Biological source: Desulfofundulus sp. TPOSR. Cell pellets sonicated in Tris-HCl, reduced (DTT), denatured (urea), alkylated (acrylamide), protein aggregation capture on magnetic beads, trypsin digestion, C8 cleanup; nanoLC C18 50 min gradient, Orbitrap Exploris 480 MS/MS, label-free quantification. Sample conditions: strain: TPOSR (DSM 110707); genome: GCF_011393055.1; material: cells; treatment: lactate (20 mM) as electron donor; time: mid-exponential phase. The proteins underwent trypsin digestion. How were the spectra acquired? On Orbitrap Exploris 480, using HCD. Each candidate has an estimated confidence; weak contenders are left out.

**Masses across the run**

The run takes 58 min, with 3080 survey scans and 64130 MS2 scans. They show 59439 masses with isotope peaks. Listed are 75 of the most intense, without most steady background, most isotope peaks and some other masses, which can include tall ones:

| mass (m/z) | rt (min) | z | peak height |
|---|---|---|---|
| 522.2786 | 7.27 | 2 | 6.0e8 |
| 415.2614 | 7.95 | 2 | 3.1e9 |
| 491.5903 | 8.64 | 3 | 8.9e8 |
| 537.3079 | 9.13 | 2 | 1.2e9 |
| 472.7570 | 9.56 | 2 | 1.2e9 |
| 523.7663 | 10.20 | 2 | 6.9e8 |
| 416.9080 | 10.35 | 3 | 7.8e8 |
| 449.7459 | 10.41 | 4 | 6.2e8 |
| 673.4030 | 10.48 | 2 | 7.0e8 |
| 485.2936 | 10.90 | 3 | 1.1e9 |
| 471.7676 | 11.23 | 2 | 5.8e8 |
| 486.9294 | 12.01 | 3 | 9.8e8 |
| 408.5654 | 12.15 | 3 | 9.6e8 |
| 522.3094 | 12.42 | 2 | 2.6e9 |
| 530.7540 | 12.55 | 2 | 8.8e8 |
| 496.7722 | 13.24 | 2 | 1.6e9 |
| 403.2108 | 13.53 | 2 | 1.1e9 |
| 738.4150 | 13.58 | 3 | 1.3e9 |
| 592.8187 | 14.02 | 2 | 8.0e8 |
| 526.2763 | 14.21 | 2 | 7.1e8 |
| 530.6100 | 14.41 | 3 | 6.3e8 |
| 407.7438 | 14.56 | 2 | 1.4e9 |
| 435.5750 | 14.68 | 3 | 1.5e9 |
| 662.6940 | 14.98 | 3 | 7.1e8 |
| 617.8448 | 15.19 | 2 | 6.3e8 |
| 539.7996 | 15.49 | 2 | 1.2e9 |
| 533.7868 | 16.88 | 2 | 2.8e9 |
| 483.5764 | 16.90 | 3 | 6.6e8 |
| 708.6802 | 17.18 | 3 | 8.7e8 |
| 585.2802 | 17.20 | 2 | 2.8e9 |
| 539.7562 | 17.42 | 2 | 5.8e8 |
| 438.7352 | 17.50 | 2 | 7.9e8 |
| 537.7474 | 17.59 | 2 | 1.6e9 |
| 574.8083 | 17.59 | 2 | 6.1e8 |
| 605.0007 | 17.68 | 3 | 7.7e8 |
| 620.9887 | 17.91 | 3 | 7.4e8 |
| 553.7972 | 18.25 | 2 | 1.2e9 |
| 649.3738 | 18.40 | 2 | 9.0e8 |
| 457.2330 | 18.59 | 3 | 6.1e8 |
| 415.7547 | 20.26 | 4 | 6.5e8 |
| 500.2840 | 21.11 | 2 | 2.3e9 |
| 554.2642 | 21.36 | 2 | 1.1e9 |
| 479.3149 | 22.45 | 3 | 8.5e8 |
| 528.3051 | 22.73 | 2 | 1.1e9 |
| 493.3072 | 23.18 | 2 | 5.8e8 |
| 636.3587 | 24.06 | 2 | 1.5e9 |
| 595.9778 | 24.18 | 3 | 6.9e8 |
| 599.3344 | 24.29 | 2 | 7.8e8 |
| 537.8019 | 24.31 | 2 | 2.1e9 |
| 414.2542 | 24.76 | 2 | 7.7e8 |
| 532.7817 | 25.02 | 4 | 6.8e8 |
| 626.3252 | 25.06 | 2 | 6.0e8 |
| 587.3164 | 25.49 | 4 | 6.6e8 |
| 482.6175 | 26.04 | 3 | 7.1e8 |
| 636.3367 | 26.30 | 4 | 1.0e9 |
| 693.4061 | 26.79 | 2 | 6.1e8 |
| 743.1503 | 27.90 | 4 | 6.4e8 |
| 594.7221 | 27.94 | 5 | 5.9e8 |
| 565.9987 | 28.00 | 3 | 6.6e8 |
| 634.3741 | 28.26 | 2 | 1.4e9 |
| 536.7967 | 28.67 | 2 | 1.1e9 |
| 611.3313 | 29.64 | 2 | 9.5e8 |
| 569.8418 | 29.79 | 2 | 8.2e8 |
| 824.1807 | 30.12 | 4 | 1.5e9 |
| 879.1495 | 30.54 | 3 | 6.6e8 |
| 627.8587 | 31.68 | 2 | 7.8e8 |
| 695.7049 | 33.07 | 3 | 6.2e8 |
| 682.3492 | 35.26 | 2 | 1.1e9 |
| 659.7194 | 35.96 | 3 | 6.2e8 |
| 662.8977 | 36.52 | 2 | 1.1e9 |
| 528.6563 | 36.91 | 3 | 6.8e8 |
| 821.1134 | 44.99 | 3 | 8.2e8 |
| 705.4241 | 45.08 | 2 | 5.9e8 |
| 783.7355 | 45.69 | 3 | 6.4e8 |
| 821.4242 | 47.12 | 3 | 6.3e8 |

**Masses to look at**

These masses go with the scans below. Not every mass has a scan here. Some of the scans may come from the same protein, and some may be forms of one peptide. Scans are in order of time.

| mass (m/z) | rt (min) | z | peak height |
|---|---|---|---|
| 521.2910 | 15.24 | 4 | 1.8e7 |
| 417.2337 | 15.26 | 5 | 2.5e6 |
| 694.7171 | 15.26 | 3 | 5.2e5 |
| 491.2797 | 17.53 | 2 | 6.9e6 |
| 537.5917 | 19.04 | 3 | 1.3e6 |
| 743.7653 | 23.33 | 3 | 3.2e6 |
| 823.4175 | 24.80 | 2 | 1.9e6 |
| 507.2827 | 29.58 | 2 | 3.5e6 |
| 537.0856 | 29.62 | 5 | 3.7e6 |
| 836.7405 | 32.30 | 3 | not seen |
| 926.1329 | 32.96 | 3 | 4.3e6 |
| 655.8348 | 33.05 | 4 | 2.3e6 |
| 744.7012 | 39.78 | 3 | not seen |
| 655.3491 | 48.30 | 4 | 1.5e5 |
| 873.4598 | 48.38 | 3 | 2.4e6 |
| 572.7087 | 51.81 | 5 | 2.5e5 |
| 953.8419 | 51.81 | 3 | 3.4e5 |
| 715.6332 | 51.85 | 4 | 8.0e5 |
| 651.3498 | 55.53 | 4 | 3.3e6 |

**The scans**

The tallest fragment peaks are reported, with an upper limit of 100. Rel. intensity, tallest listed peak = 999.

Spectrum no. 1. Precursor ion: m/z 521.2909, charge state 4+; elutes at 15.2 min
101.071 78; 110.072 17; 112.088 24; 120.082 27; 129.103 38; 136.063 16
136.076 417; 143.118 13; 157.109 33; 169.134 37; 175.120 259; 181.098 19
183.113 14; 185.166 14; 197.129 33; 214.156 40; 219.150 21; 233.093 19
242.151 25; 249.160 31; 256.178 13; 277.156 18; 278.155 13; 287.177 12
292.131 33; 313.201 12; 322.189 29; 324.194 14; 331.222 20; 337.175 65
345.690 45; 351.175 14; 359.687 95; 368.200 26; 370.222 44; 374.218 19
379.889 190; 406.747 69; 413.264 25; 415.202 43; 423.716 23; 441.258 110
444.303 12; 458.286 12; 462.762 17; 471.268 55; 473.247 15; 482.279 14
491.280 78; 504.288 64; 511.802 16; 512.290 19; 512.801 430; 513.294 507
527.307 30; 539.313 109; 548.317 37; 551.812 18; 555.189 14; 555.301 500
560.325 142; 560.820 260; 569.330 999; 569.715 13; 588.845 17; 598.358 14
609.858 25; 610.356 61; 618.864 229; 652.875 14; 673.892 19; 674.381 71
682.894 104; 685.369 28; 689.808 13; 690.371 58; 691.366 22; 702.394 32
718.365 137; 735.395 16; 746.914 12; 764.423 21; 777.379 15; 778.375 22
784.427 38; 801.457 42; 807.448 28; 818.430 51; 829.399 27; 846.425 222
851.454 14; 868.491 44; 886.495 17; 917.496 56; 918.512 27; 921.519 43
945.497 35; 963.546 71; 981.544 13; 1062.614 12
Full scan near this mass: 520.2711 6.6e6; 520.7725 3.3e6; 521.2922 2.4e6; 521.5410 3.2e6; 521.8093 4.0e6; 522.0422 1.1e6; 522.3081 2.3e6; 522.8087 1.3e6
Possible identities: {"RVGGANYQVPVEVRPERR": "almost certain, 99%"}
Fragment annotation: y9²⁺ 569.330, b6 555.301, imm(Y) 136.076, y9-NH3²⁺ 560.820, y1 175.120, y10²⁺ 618.864, b8 846.425, y9³⁺ 379.889, y9-H2O²⁺ 560.325, b7 718.365, b5 441.258, y11²⁺ 682.894, b7²⁺ 359.687, imm(Q) 101.071, y11-NH3²⁺ 674.381, y6²⁺ 406.747, y10-NH3²⁺ 610.356, a7 690.371, a9 917.496, y7²⁺ 471.268, a8 818.430, b4 370.222, b8-NH3²⁺ 415.202, int VP-CO 169.134, b9 945.497, int VP 197.129, y1-H2O 157.109, int YQ 292.131, a6 527.307, b13²⁺ 685.369, b8-NH3 829.399, y10-H2O²⁺ 609.858, a5 413.264, imm(R-NH3) 112.088, b8²⁺ 423.716, y12²⁺ 764.423, y2 331.222, y11-H2O²⁺ 673.892, y8-NH3²⁺ 512.290, y8-H2O²⁺ 511.802, b9²⁺ 473.247, b7-NH3²⁺ 351.175, b2 256.178, b6²⁺ 278.155, b3 313.201
Another precursor seems to contribute: QLVEELRR (2+), giving b2 242.151, y3 444.303, y5 702.394, y6 801.457, b7 868.491

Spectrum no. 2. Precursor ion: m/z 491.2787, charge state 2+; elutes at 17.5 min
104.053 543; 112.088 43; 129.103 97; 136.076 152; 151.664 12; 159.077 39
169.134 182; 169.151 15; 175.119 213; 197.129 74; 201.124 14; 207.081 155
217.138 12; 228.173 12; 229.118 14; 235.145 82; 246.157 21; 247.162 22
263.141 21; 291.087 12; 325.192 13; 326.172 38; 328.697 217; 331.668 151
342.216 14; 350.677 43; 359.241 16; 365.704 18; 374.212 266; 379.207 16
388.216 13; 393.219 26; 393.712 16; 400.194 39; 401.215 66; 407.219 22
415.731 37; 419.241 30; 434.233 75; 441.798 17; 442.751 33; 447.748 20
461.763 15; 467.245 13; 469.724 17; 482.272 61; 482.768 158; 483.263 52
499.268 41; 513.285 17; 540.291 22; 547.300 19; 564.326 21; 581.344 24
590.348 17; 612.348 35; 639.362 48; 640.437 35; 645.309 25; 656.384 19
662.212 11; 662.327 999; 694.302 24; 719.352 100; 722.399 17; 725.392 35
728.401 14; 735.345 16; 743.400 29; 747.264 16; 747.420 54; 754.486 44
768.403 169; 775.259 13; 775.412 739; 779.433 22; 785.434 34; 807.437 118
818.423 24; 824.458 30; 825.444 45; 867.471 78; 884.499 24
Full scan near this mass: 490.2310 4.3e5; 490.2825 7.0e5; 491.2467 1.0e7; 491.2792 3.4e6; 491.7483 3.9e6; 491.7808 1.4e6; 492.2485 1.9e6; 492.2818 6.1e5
Possible identities: {"PVEVRPER": "highly likely, 95%"}
Fragment annotation: y5²⁺ 328.697, y1 175.119, a2 169.134, y6-NH3 768.403, parent-NH3²⁺ 482.768, b7 807.437, y7-NH3 867.471, b2 197.129, y3 401.215, parent-H2O²⁺ 482.272, y5-NH3 639.362, imm(R-NH3) 112.088, b3 326.172, y6 785.434, y7²⁺ 442.751, y6²⁺ 393.219, y7 884.499, b5 581.344, y4-NH3 540.291, y5 656.384

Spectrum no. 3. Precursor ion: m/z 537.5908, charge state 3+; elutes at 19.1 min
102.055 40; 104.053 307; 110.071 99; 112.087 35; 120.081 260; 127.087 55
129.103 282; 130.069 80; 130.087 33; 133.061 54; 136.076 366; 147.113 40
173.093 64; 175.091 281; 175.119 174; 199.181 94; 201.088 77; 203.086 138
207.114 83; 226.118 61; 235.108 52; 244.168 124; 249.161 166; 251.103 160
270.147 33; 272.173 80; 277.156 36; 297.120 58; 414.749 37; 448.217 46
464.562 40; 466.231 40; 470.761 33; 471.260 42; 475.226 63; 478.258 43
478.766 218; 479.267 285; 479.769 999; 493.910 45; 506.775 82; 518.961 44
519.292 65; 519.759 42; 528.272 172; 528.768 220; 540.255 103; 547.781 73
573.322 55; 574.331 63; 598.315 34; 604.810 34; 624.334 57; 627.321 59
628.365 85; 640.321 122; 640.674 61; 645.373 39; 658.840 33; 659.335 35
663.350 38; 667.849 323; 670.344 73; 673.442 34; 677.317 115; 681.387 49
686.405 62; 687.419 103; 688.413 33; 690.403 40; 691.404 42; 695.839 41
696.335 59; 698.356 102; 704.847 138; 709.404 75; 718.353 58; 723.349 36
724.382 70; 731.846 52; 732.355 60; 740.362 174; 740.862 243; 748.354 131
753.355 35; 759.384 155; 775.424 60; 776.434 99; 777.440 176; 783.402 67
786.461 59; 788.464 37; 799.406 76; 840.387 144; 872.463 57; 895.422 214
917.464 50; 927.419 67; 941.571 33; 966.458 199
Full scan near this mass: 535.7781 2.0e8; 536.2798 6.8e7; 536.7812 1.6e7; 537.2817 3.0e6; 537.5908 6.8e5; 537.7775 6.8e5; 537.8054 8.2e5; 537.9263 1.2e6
Possible identities: {"MAEANKAFAHYRW[Oxidation]": "more likely than not, 75%"}
Fragment annotation: imm(Y) 136.076, imm(M) 104.053, a2 175.091, imm(F) 120.081, y12²⁺ iso1 740.862, y6 895.422, y7 966.458, y12²⁺ 740.362, int AHYR 528.272, y11²⁺ 704.847, b2 203.086, y5 748.354, y10²⁺ 640.321, y4 677.317, y3 540.255, imm(H) 110.071, y8²⁺ 547.781, y12-NH3²⁺ iso1 732.355, y11-NH3²⁺ 696.335, y12-NH3²⁺ 731.846, y6²⁺ 448.217, y12³⁺ 493.910, b12²⁺ 695.839, imm(E) 102.055, imm(R-NH3) 112.087

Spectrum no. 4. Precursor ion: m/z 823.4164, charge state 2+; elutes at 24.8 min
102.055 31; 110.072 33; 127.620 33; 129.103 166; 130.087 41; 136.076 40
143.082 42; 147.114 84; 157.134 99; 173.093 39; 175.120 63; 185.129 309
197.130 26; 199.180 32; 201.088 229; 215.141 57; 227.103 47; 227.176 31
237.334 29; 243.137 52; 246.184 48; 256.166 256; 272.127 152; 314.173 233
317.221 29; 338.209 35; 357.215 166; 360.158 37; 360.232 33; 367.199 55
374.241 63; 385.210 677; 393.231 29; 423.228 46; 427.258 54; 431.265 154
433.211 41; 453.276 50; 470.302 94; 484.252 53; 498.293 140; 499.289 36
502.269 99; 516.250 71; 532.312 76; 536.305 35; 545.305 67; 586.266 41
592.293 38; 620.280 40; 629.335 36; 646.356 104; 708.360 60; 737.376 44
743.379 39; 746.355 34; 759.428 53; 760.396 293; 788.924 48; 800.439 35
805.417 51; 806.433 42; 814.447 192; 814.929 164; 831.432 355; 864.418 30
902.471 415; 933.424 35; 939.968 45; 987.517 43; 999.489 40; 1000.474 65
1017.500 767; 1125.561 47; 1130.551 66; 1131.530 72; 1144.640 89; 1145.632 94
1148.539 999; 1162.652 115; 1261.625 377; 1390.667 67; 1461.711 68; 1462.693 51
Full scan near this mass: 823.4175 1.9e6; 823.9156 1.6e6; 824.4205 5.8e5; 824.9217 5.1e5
Possible identities: {"LAAEIMDAANNTGGAVK": "almost certain, 99%"}
Fragment annotation: y12 1148.539, y11 1017.500, b4 385.210, y10 902.471, y13 1261.625, y9 831.432, b2 185.129, y8 760.396, b3 256.166, int AEI 314.173, int AE 201.088, y1-H2O 129.103, y4-NH3 357.215, y5 431.265, int AAE 272.127, b5 498.293, y7 646.356, a2 157.134, a5 470.302, y1 147.114, y6 532.312, y15 1461.711, y14 1390.667, b10 1000.474, y4 374.241, int EI-CO 215.141, b4-H2O 367.199, int EI 243.137, y2 246.184, int AA 143.082, y1-NH3 130.087, y11-H2O 999.489, int AE-CO 173.093, y8-NH3 743.379, int IMD 360.158, b6 629.335, imm(E) 102.055, y3 317.221

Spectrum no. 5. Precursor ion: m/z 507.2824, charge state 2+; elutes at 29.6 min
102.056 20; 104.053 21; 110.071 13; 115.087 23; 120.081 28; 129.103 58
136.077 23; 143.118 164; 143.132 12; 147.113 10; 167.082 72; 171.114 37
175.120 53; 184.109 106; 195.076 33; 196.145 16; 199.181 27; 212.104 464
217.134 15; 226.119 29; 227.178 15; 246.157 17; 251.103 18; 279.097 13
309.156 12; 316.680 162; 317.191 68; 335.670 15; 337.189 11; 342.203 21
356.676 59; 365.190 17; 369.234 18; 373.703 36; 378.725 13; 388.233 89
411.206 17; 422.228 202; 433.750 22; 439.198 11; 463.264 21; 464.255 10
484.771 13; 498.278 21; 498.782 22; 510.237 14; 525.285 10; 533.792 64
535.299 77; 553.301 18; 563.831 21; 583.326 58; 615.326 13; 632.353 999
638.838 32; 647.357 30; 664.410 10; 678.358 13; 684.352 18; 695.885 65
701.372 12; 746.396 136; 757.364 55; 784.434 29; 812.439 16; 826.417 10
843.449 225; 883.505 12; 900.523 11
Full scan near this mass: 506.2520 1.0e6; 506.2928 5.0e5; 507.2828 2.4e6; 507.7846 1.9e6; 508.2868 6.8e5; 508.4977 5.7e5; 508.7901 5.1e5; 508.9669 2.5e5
Possible identities: {"GLPNPFAAAR": "almost certain, 99%"}
Fragment annotation: y6 632.353, int PN 212.104, y8 843.449, y8²⁺ 422.228, a2 143.118, y6²⁺ 316.680, y7 746.396, int PN-CO 184.109, y4 388.233, y5 535.299, y3 317.191, y1 175.120, b2 171.114, y7²⁺ 373.703, imm(F) 120.081, parent-H2O²⁺ iso1 498.782, parent-H2O²⁺ 498.278, y2 246.157, y7-NH3²⁺ 365.190, y6-NH3 615.326, int PNP 309.156, y8-NH3 826.417

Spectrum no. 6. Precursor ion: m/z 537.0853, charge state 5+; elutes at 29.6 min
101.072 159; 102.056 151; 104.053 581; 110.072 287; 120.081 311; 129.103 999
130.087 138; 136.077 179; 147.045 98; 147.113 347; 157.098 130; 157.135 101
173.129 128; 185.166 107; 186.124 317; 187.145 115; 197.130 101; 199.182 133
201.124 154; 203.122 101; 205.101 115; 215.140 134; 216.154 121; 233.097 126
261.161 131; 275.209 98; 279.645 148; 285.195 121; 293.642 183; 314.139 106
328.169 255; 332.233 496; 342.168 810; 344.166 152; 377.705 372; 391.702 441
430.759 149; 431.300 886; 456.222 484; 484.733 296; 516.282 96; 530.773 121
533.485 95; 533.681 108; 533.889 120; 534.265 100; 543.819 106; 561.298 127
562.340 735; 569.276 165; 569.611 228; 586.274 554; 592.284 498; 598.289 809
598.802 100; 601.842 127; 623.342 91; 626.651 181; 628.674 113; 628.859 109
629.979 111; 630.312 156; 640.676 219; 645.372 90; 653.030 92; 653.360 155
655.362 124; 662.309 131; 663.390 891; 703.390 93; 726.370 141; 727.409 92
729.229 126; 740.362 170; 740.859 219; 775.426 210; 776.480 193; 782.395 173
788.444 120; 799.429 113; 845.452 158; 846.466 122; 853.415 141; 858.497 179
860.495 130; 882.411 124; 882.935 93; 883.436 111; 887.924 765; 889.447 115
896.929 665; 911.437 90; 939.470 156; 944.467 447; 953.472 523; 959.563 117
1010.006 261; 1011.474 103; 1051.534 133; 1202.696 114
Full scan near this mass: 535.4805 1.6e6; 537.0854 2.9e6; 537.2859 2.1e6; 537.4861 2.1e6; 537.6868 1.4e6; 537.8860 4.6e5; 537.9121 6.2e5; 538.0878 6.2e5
Possible identities: {"HREYPVEGVQFHPESILTMVGKK": "almost certain, 99%"}
Fragment annotation: y1-H2O 129.103, y6 663.390, y4 431.300, b5²⁺ 342.168, b10²⁺ 598.289, b15-H2O²⁺ 887.924, y5 562.340, b15²⁺ 896.929, imm(M) 104.053, b4 586.274, b16²⁺ 953.472, y3 332.233, b7²⁺ 456.222, b16-H2O²⁺ 944.467, b6²⁺ 391.702, y1 147.113, int GK 186.124, imm(F) 120.081, b8²⁺ 484.733, imm(H) 110.072, b17²⁺ 1010.006, b14³⁺ iso1 569.611, b12²⁺ iso1 740.859, y7 776.480, b4²⁺ 293.642, imm(Y) 136.077, b6 782.395, b12²⁺ 740.362, b14³⁺ 569.276, imm(Q) 101.072, int SI 201.124, imm(E) 102.056, b14²⁺ 853.415, y1-NH3 130.087, int LT 215.140, b18-H2O²⁺ 1051.534, int GV 157.098, int SI-CO 173.129, y11²⁺ 601.842, int TM 233.097, y4²⁺ 216.154, int VGK 285.195, y9-NH3 959.563, int TM-CO 205.101, int LT-CO 187.145, y11 1202.696, y14-NH3²⁺ 799.429, parent-NH3⁵⁺ 533.681, int PV 197.130, b9²⁺ 534.265, y2 275.209, parent-H2O⁵⁺ 533.485, y6-H2O 645.372, b7 911.437

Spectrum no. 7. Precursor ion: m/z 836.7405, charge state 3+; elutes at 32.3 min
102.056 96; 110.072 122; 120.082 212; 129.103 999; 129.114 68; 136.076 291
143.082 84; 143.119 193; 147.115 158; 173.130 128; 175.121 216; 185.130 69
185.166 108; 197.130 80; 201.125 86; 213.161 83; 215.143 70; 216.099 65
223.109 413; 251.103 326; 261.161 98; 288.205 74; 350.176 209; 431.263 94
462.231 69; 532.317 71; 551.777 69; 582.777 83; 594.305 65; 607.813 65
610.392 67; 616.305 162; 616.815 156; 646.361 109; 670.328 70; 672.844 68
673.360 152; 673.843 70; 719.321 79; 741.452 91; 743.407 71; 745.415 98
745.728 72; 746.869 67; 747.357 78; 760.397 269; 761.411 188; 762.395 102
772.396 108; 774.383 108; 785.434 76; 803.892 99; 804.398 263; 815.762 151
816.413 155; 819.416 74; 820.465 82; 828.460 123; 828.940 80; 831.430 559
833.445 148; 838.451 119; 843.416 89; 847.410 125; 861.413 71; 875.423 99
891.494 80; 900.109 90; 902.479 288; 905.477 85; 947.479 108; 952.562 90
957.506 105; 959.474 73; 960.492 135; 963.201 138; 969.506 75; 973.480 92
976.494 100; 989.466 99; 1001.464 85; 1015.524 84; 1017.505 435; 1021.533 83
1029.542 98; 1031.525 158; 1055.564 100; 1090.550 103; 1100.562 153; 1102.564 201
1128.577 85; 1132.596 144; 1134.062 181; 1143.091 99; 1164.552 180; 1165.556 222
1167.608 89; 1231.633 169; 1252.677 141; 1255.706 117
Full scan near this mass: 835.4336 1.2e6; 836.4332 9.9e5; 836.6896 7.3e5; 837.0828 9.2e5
Compared with scan 4, the neutral mass is about 862.38 Da heavier. Recurring here: scan 4's y1, y5, y6, y7, y8, y9, y10 and y11.
Possible identities: {"GGKSMEEKLAAEIM[Oxidation]DAANNTGGAVK": "almost certain, 99%"}
Fragment annotation: y1-H2O 129.103, y9 831.430, y11 1017.505, y10 902.479, y8 760.397, y12 iso1 1165.556, b11 1102.564, y12 1164.552, b12 1231.633, b12²⁺ 616.305, b10 1031.525, y1 147.115, b9 960.492, b8 847.410, y7 646.361, b15²⁺ 803.892, imm(E) 102.056, y5 431.263, y20-H2O²⁺ 1015.524, y12²⁺ 582.777, b7 719.321, a8 819.416, y6 532.317, b11²⁺ 551.777, b13²⁺ 672.844, int TGG 216.099

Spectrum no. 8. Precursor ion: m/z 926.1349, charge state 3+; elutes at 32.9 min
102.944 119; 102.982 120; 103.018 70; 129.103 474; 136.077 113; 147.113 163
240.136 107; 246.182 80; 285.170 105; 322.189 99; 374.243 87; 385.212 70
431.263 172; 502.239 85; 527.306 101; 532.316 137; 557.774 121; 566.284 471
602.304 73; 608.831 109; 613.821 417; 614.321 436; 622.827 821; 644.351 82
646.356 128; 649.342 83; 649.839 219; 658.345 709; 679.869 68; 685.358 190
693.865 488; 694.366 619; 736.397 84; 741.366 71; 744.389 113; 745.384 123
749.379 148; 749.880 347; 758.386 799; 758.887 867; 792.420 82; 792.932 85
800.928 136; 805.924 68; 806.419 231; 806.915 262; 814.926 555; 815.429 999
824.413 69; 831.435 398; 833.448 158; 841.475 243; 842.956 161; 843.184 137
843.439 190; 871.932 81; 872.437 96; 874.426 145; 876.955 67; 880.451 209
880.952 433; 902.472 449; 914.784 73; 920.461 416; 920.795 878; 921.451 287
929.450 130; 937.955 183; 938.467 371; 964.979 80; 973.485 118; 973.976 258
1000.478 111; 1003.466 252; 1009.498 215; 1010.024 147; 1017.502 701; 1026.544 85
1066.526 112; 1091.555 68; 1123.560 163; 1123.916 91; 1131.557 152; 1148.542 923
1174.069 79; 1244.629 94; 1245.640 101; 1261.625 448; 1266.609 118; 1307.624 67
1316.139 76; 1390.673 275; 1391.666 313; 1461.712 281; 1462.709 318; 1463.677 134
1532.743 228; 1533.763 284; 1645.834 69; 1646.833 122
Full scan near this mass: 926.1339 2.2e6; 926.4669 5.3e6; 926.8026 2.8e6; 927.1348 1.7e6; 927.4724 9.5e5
Compared with scan 4, this peptide measures about 1130.56 Da heavier. The peaks in common include scan 4's y7, y9, y10, y11, y12, y13, y14 and y15.
Possible identities: {"QRGGKSMEEKLAAEIMDAANNTGGAVK": "almost certain, 99%"}
Fragment annotation: b15²⁺ iso1 815.429, y12 1148.542, parent-NH3³⁺ iso1 920.795, b14²⁺ iso1 758.887, b11²⁺ 622.827, b14²⁺ 758.386, b12²⁺ 658.345, y11 1017.502, b13²⁺ iso1 694.366, b15²⁺ 814.926, b13²⁺ 693.865, y1-H2O 129.103, b10²⁺ 566.284, y10 902.472, y13 1261.625, b11-NH3²⁺ 614.321, b16²⁺ iso1 880.952, b11-H2O²⁺ 613.821, parent-NH3³⁺ 920.461, y9 831.435, b14-NH3²⁺ 749.880, y15 iso1 1462.709, y14 iso1 1391.666, y15 1461.712, y14 1390.673, b15-NH3²⁺ iso1 806.915, b9 1003.466, b15-NH3²⁺ 806.419, y16 1532.743, b12-NH3²⁺ 649.839, b16²⁺ 880.451, b13-NH3²⁺ 685.358, b17²⁺ 937.955, y5 431.263, y1 147.113, b10 1131.557, b14-H2O²⁺ 749.379, b8 874.426, y6 532.316, b17-NH3²⁺ 929.450, y7 646.356, b7 745.384, y17 iso1 1646.833, b10-NH3²⁺ 557.774, b18²⁺ 973.485, y11-NH3 1000.478, b2 285.170, b5 527.306, b16-NH3²⁺ iso1 872.437, y4 374.243, b9²⁺ 502.239, b12-H2O²⁺ 649.342, b16-NH3²⁺ 871.932, y2 246.182, b18-NH3²⁺ 964.979, y26-NH3²⁺ 1316.139, int LAAE 385.212, y17 1645.834, b15-H2O²⁺ 805.924

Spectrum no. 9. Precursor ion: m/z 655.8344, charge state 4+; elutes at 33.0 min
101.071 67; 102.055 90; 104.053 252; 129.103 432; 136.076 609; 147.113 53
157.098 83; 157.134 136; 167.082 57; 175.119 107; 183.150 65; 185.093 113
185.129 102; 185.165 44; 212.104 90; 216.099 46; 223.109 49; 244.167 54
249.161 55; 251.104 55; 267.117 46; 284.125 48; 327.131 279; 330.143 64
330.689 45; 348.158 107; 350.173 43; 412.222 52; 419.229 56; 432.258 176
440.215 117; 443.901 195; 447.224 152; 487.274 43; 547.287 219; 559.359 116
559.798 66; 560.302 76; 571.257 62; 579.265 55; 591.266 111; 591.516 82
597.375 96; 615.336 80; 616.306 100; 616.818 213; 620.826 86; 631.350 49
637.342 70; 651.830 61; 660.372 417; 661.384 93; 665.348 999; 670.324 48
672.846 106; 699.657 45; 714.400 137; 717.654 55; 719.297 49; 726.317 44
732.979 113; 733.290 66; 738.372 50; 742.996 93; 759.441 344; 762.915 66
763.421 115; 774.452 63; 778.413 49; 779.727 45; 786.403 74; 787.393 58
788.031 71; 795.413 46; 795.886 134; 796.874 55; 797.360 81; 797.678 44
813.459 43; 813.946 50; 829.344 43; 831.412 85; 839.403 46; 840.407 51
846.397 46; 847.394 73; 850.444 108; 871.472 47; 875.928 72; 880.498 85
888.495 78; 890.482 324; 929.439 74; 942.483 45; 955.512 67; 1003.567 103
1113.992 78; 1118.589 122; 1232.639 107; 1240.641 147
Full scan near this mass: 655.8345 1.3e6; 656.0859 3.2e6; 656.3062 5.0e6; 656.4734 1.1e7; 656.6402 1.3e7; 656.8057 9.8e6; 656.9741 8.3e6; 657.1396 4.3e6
Relative to scan 7, the neutral mass is about 112.11 Da heavier. The peaks in common include scan 7's b8, b12²⁺, b13²⁺ and y1.
Possible identities: {"GGKSMEEKLAAEIMDAANNTGGAVKK": "highly likely, 90%"}
Fragment annotation: y1-H2O 129.103, imm(M) 104.053, b15²⁺ 795.886, y6 559.359, b13²⁺ 672.846, b12²⁺ 616.306, imm(E) 102.055, b16²⁺ 831.412, y9 888.495, y16-H2O²⁺ 786.403, b8 847.394, y8 774.452, y1 147.113, b14²⁺ 738.372, b7 719.297, y9-NH3 871.472, y16²⁺ 795.413, b9-H2O 942.483
Another precursor seems to contribute: KNMIQVPLSGTTIPHEVIGEFGAGK (4+), giving b4 487.274, b5 615.336, b6 714.400, y8 778.413, y12 1240.641

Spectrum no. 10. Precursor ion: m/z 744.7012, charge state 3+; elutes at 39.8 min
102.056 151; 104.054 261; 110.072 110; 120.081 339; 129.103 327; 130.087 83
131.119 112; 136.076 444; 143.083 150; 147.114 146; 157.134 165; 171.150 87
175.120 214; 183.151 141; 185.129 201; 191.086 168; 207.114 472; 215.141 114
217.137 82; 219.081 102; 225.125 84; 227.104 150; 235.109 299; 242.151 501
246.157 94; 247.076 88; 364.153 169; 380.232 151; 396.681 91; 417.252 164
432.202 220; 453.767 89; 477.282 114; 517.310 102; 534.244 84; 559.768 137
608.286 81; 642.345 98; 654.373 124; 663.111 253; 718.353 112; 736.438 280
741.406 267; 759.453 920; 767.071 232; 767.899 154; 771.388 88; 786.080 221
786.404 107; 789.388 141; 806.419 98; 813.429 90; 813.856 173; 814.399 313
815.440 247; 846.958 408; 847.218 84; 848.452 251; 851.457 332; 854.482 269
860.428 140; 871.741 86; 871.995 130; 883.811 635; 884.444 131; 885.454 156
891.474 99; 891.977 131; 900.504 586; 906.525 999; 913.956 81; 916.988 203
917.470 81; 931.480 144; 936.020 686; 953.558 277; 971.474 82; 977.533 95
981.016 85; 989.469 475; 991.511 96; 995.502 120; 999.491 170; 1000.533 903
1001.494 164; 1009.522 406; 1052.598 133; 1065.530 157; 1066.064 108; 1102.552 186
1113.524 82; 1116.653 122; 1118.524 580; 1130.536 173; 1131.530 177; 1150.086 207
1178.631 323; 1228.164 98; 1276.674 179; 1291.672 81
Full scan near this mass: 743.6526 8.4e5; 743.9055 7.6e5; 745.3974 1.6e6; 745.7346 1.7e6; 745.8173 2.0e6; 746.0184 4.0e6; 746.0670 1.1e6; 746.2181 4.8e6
Possible identities: {"SMEEKLAAEIMDAANNT[Dehydrated]GGAVK": "less likely, 30%", "SMEEKLAAEIMD[Dehydrated]AANNTGGAVK": "less likely, 5%"}
Fragment annotation (best match): b9 989.469, y1-H2O 129.103, imm(M) 104.054, b10 1102.552, y12 iso1 1131.530, y12 1130.536, y11 999.491, a2 191.086, imm(E) 102.056, y1 147.114, b7 789.388, b8 860.428, b6 718.353, b2 219.081, y9 813.429, y1-NH3 130.087

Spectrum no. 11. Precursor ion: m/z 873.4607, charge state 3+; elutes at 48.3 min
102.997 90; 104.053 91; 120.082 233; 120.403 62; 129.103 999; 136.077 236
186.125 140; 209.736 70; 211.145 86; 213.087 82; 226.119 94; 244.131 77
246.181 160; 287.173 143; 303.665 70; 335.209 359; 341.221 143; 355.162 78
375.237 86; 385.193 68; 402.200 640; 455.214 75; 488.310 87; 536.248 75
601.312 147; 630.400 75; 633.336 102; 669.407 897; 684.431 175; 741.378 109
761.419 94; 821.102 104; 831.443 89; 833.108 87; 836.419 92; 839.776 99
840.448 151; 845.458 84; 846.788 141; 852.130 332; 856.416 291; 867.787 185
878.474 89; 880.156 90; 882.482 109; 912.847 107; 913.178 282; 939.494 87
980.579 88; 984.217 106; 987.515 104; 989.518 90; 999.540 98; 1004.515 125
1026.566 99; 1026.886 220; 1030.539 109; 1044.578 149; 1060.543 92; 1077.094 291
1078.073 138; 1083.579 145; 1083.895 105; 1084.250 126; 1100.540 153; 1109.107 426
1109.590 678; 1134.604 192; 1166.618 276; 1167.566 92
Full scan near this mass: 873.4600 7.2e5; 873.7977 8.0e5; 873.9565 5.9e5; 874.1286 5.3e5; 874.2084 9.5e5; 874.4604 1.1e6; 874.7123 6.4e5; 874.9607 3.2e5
Possible identities: {"TGKDPLEVFEQAMKNVM[Oxidation]PVLEVK": "highly likely, 90%"}
Fragment annotation: y1-H2O 129.103, b4 402.200, parent-CH4SO³⁺ 852.130, imm(F) 120.082, parent-NH3³⁺ 867.787, y6 684.431, y2 246.181, b8 840.448, y9 1044.578, b3 287.173, b7 741.378, b9 987.515, y9-H2O 1026.566, y22³⁺ 839.776, imm(M) 104.053, y9-CH4SO 980.579, y16²⁺ 939.494, y4 488.310, int DPLE 455.214

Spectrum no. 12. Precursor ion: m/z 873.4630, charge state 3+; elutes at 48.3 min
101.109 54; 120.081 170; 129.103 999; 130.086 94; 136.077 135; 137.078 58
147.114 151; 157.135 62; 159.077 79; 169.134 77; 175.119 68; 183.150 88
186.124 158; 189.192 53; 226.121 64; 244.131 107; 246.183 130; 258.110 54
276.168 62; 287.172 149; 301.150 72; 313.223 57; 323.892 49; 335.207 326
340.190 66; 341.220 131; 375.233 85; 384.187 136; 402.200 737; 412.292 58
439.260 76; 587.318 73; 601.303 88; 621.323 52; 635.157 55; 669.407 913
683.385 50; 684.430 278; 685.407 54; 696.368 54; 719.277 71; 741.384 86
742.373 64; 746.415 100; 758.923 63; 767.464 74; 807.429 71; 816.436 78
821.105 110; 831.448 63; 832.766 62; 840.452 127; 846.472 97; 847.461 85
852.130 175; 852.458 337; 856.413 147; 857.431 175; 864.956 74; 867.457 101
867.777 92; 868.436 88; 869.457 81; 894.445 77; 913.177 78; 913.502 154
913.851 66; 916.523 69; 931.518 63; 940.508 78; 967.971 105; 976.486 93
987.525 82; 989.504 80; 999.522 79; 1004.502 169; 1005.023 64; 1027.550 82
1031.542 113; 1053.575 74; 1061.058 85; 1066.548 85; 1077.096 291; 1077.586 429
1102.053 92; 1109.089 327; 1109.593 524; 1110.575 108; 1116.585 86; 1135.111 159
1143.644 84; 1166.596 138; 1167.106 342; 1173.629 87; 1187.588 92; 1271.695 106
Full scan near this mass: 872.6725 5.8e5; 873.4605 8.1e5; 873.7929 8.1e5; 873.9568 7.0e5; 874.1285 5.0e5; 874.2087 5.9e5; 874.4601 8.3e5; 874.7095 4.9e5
The same precursor as scan 11 and at about the same time. The peaks in common include scan 11's b3, b4, b7, b8, b9, y2 and y6.
Possible identities: {"TGKDPLEVFEQAMKNVM[Oxidation]PVLEVK": "more likely than not, 80%", "TGKDPLEVFEQAM[Oxidation]KNVMPVLEVK": "less likely, 5%"}
Fragment annotation (best match): y1-H2O 129.103, b4 402.200, y19²⁺ iso1 1109.593, y20²⁺ iso1 1167.106, parent-CH4SO³⁺ iso1 852.458, y19²⁺ 1109.089, y19-CH4SO²⁺ 1077.096, y6 684.430, parent-CH4SO³⁺ 852.130, imm(F) 120.081, y8-NH3 913.502, y1 147.114, b3 287.172, y20²⁺ 1166.596, b4-H2O 384.187, y2 246.183, b8 840.452, b17²⁺ 967.971, parent-H2O³⁺ 867.457, y1-NH3 130.086, parent-NH3³⁺ 867.777, b7 741.384, y9-NH3 1027.550, b9 987.525, b2 159.077, y14²⁺ 816.436, b16²⁺ 894.445, int PLEV 439.260, y7-CH4SO 767.464, int GKD 301.150, y14-H2O²⁺ 807.429, int PLE 340.190, imm(K) 101.109

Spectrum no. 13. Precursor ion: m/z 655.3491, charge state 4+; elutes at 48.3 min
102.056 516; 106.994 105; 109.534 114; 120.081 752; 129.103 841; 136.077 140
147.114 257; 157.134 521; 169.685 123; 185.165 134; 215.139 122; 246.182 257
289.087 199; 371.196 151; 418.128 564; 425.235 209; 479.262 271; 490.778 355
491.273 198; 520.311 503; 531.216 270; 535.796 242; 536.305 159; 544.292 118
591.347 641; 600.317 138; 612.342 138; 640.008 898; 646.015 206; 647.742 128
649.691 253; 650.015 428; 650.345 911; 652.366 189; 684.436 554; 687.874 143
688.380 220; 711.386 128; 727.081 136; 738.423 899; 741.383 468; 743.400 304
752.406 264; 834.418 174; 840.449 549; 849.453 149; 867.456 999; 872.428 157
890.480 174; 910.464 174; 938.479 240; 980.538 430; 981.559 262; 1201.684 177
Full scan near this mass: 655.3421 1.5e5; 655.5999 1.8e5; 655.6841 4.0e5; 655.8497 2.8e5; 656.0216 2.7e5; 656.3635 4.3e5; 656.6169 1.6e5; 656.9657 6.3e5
Same neutral mass as scan 11, at another charge and at about the same time. The peaks in common include that scan's b7, b8, y2 and y6.
Possible identities: {"TGKDPLEVFEQAMKNVM[Oxidation]PVLEVK": "about even, 60%", "TGKDPLEVFEQAM[Oxidation]KNVMPVLEVK": "less likely, 30%"}
Fragment annotation (best match): y1-H2O 129.103, imm(F) 120.081, y6 684.436, b8 840.449, imm(E) 102.056, b7 741.383, y13-NH3²⁺ 743.400, y1 147.114, y2 246.182, y12²⁺ iso1 688.380, y11²⁺ 652.366, b7²⁺ 371.196, y12²⁺ 687.874, b6 612.342

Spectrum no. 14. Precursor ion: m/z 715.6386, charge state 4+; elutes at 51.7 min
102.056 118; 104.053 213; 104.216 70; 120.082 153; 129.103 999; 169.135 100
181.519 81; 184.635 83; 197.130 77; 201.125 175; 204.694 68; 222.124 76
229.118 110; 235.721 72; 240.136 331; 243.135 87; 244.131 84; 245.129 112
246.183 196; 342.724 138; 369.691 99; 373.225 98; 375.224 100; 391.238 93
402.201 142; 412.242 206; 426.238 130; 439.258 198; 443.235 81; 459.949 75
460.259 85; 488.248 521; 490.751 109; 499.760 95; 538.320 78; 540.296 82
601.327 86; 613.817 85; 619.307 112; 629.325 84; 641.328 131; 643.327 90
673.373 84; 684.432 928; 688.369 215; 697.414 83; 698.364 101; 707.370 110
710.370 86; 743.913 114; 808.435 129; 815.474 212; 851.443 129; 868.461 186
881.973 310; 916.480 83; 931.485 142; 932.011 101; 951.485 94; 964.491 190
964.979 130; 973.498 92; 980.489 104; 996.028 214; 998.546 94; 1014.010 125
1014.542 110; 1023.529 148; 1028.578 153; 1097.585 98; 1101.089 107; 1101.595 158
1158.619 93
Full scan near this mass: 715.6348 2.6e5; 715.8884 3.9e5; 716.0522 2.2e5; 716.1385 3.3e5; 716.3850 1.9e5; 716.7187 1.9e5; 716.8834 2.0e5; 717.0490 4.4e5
Possible identities: {"EKTGKDPLEVFEQAMKNVMPVLEVK": "highly likely, 90%"}
Fragment annotation: y1-H2O 129.103, y6 684.432, b2-H2O 240.136, y15²⁺ 881.973, y17²⁺ 996.028, imm(M) 104.053, y7 815.474, int PLEV 439.258, y2 246.183, b17-H2O²⁺ 964.491, int EV-CO 201.125, y19²⁺ iso1 1101.595, y9 1028.578, imm(F) 120.082, int TGKD 402.201, y16²⁺ 931.485, y6²⁺ 342.724, b6-H2O 641.328, b8-H2O²⁺ 426.238, b17-NH3²⁺ 964.979, y14²⁺ 808.435, b18-H2O²⁺ 1014.010, a1 102.056, y13²⁺ 743.913, int EV 229.118, b9-H2O²⁺ 490.751, y19²⁺ 1101.089, b9-H2O 980.489, int PV-CO 169.135, y3 375.224, b7-H2O²⁺ 369.691, b10 1097.585, b9²⁺ 499.760, y20²⁺ 1158.619, b17²⁺ 973.498, int LE 243.135, b11-H2O²⁺ 613.817, int KD 244.131, b16²⁺ 916.480, b10-H2O²⁺ 540.296, int PV 197.130

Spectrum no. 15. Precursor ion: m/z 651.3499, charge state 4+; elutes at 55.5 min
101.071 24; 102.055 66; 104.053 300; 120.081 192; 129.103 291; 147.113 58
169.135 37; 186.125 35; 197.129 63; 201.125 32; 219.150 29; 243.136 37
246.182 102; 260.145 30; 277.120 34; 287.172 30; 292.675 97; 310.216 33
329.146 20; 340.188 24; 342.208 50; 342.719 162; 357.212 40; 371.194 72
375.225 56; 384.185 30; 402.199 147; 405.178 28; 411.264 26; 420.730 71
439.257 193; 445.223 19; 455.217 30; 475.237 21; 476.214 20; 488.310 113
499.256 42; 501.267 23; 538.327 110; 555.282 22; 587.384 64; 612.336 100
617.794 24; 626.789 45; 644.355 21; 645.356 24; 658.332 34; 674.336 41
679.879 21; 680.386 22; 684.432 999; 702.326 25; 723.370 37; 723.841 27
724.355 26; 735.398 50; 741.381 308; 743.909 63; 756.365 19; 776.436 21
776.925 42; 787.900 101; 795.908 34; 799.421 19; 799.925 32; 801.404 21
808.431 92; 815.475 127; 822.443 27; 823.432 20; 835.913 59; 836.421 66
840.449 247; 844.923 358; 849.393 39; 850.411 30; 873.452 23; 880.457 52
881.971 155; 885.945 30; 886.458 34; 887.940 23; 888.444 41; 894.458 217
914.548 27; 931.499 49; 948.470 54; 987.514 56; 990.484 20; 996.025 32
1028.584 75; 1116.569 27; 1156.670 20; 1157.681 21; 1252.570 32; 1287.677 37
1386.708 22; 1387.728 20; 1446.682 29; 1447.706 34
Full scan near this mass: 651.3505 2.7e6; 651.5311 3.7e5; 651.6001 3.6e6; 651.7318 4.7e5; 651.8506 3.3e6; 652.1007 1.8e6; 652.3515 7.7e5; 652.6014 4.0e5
Compared with scan 11, this peptide measures about 15.99 Da lighter. The peaks in common include scan 11's b3, b4, b7, b8, b9, y2, y4 and y6. Shifted by that mass, divided by the ion's charge: scan 11's y9 to 1028.584, y16²⁺ to 931.499.
Possible identities: {"TGKDPLEVFEQAMKNVMPVLEVK": "almost certain, 99%"}
Fragment annotation: y6 684.432, b15²⁺ 844.923, b7 741.381, imm(M) 104.053, y1-H2O 129.103, b8 840.449, b16²⁺ 894.458, int PLEV 439.257, imm(F) 120.081, y6²⁺ 342.719, y15²⁺ 881.971, b4 402.199, y7 815.475, y4 488.310, int PVLEV 538.327, y2 246.182, b14²⁺ 787.900, b6 612.336, y14²⁺ 808.431, y9 1028.584, b7²⁺ 371.194, b8²⁺ 420.730, b15-NH3²⁺ 836.421, imm(E) 102.055, y5 587.384, int PV 197.129, y13²⁺ 743.909, b15-H2O²⁺ 835.913, y1 147.113, b9 987.514, y3 375.225, y13-NH3²⁺ 735.398, y16²⁺ 931.499, b5 499.256, y3-H2O 357.212, int LE 243.136, int PV-CO 169.135, b7-H2O 723.370, int GK 186.125, int FE 277.120, b12²⁺ 658.332, int PVL 310.216, y14-NH3²⁺ 799.925, y17²⁺ 996.025, int MK 260.145, b3 287.172, b16-NH3²⁺ 885.945, int DPLE 455.217, b4-H2O 384.185, b13 1446.682, int FEQ 405.178, y8 914.548, b10 1116.569, b8-H2O 822.443, b7-NH3 724.355, imm(Q) 101.071, int PLE 340.188, y15-NH3²⁺ 873.452, y12²⁺ iso1 680.386, y12²⁺ 679.879, y10 iso1 1157.681, y11²⁺ 644.355, b8-NH3 823.432, y10 1156.670, int FEQA 476.214, int EQA 329.146, int AMKN 445.223, y14-H2O²⁺ 799.421

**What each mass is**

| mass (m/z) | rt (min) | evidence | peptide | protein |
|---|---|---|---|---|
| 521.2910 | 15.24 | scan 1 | RVGGANYQVPVEVRPERR | rpsG |
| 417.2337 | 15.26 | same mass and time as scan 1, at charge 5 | RVGGANYQVPVEVRPERR | rpsG |
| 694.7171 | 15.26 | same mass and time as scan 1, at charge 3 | RVGGANYQVPVEVRPERR | rpsG |
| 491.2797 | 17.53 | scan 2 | PVEVRPER | rpsG |
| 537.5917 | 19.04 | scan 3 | MAEANKAFAHYRW[Oxidation] (uncertain) | rpsG, if the peptide is right |
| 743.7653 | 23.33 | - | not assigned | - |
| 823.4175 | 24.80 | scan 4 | LAAEIMDAANNTGGAVK | rpsG |
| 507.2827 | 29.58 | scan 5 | GLPNPFAAAR | Anthranilate synthase component 2 (A0A1M6EIP6) |
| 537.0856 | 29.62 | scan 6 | HREYPVEGVQFHPESILTMVGKK | Anthranilate synthase component 2 (A0A1M6EIP6) |
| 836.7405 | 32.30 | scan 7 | GGKSMEEKLAAEIM[Oxidation]DAANNTGGAVK | rpsG |
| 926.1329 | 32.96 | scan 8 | QRGGKSMEEKLAAEIMDAANNTGGAVK | rpsG |
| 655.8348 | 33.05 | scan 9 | GGKSMEEKLAAEIMDAANNTGGAVKK | rpsG |
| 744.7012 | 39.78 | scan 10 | SMEEKLAAEIMDAANNT[Dehydrated]GGAVK (only a guess) | rpsG, if the peptide is right |
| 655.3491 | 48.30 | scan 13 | TGKDPLEVFEQAMKNVM[Oxidation]PVLEVK (site uncertain) | rpsG |
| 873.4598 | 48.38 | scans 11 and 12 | TGKDPLEVFEQAMKNVM[Oxidation]PVLEVK | rpsG |
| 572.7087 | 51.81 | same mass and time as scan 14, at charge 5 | EKTGKDPLEVFEQAMKNVMPVLEVK | rpsG |
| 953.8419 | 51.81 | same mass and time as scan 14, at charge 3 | EKTGKDPLEVFEQAMKNVMPVLEVK | rpsG |
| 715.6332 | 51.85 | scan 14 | EKTGKDPLEVFEQAMKNVMPVLEVK | rpsG |
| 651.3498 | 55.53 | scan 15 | TGKDPLEVFEQAMKNVMPVLEVK | rpsG |

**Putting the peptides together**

- Scans 1, 2, 4, 7, 8, 9, 11, 12, 13, 14 and 15: 8 peptides of Small ribosomal subunit protein uS7 (rpsG, A0A1M6LYQ8, Desulfofundulus thermosubterraneus). These scans cover residues 52-76, 79-96 and 110-137 of its 156 residues. Scans 3 and 10 may belong here too.
- Scans 5 and 6: 2 peptides of Anthranilate synthase component 2 (SAMN02745219_01207, A0A1M6EIP6, Desulfofundulus thermosubterraneus). These scans cover residues 117-126 and 157-179 of its 188 residues.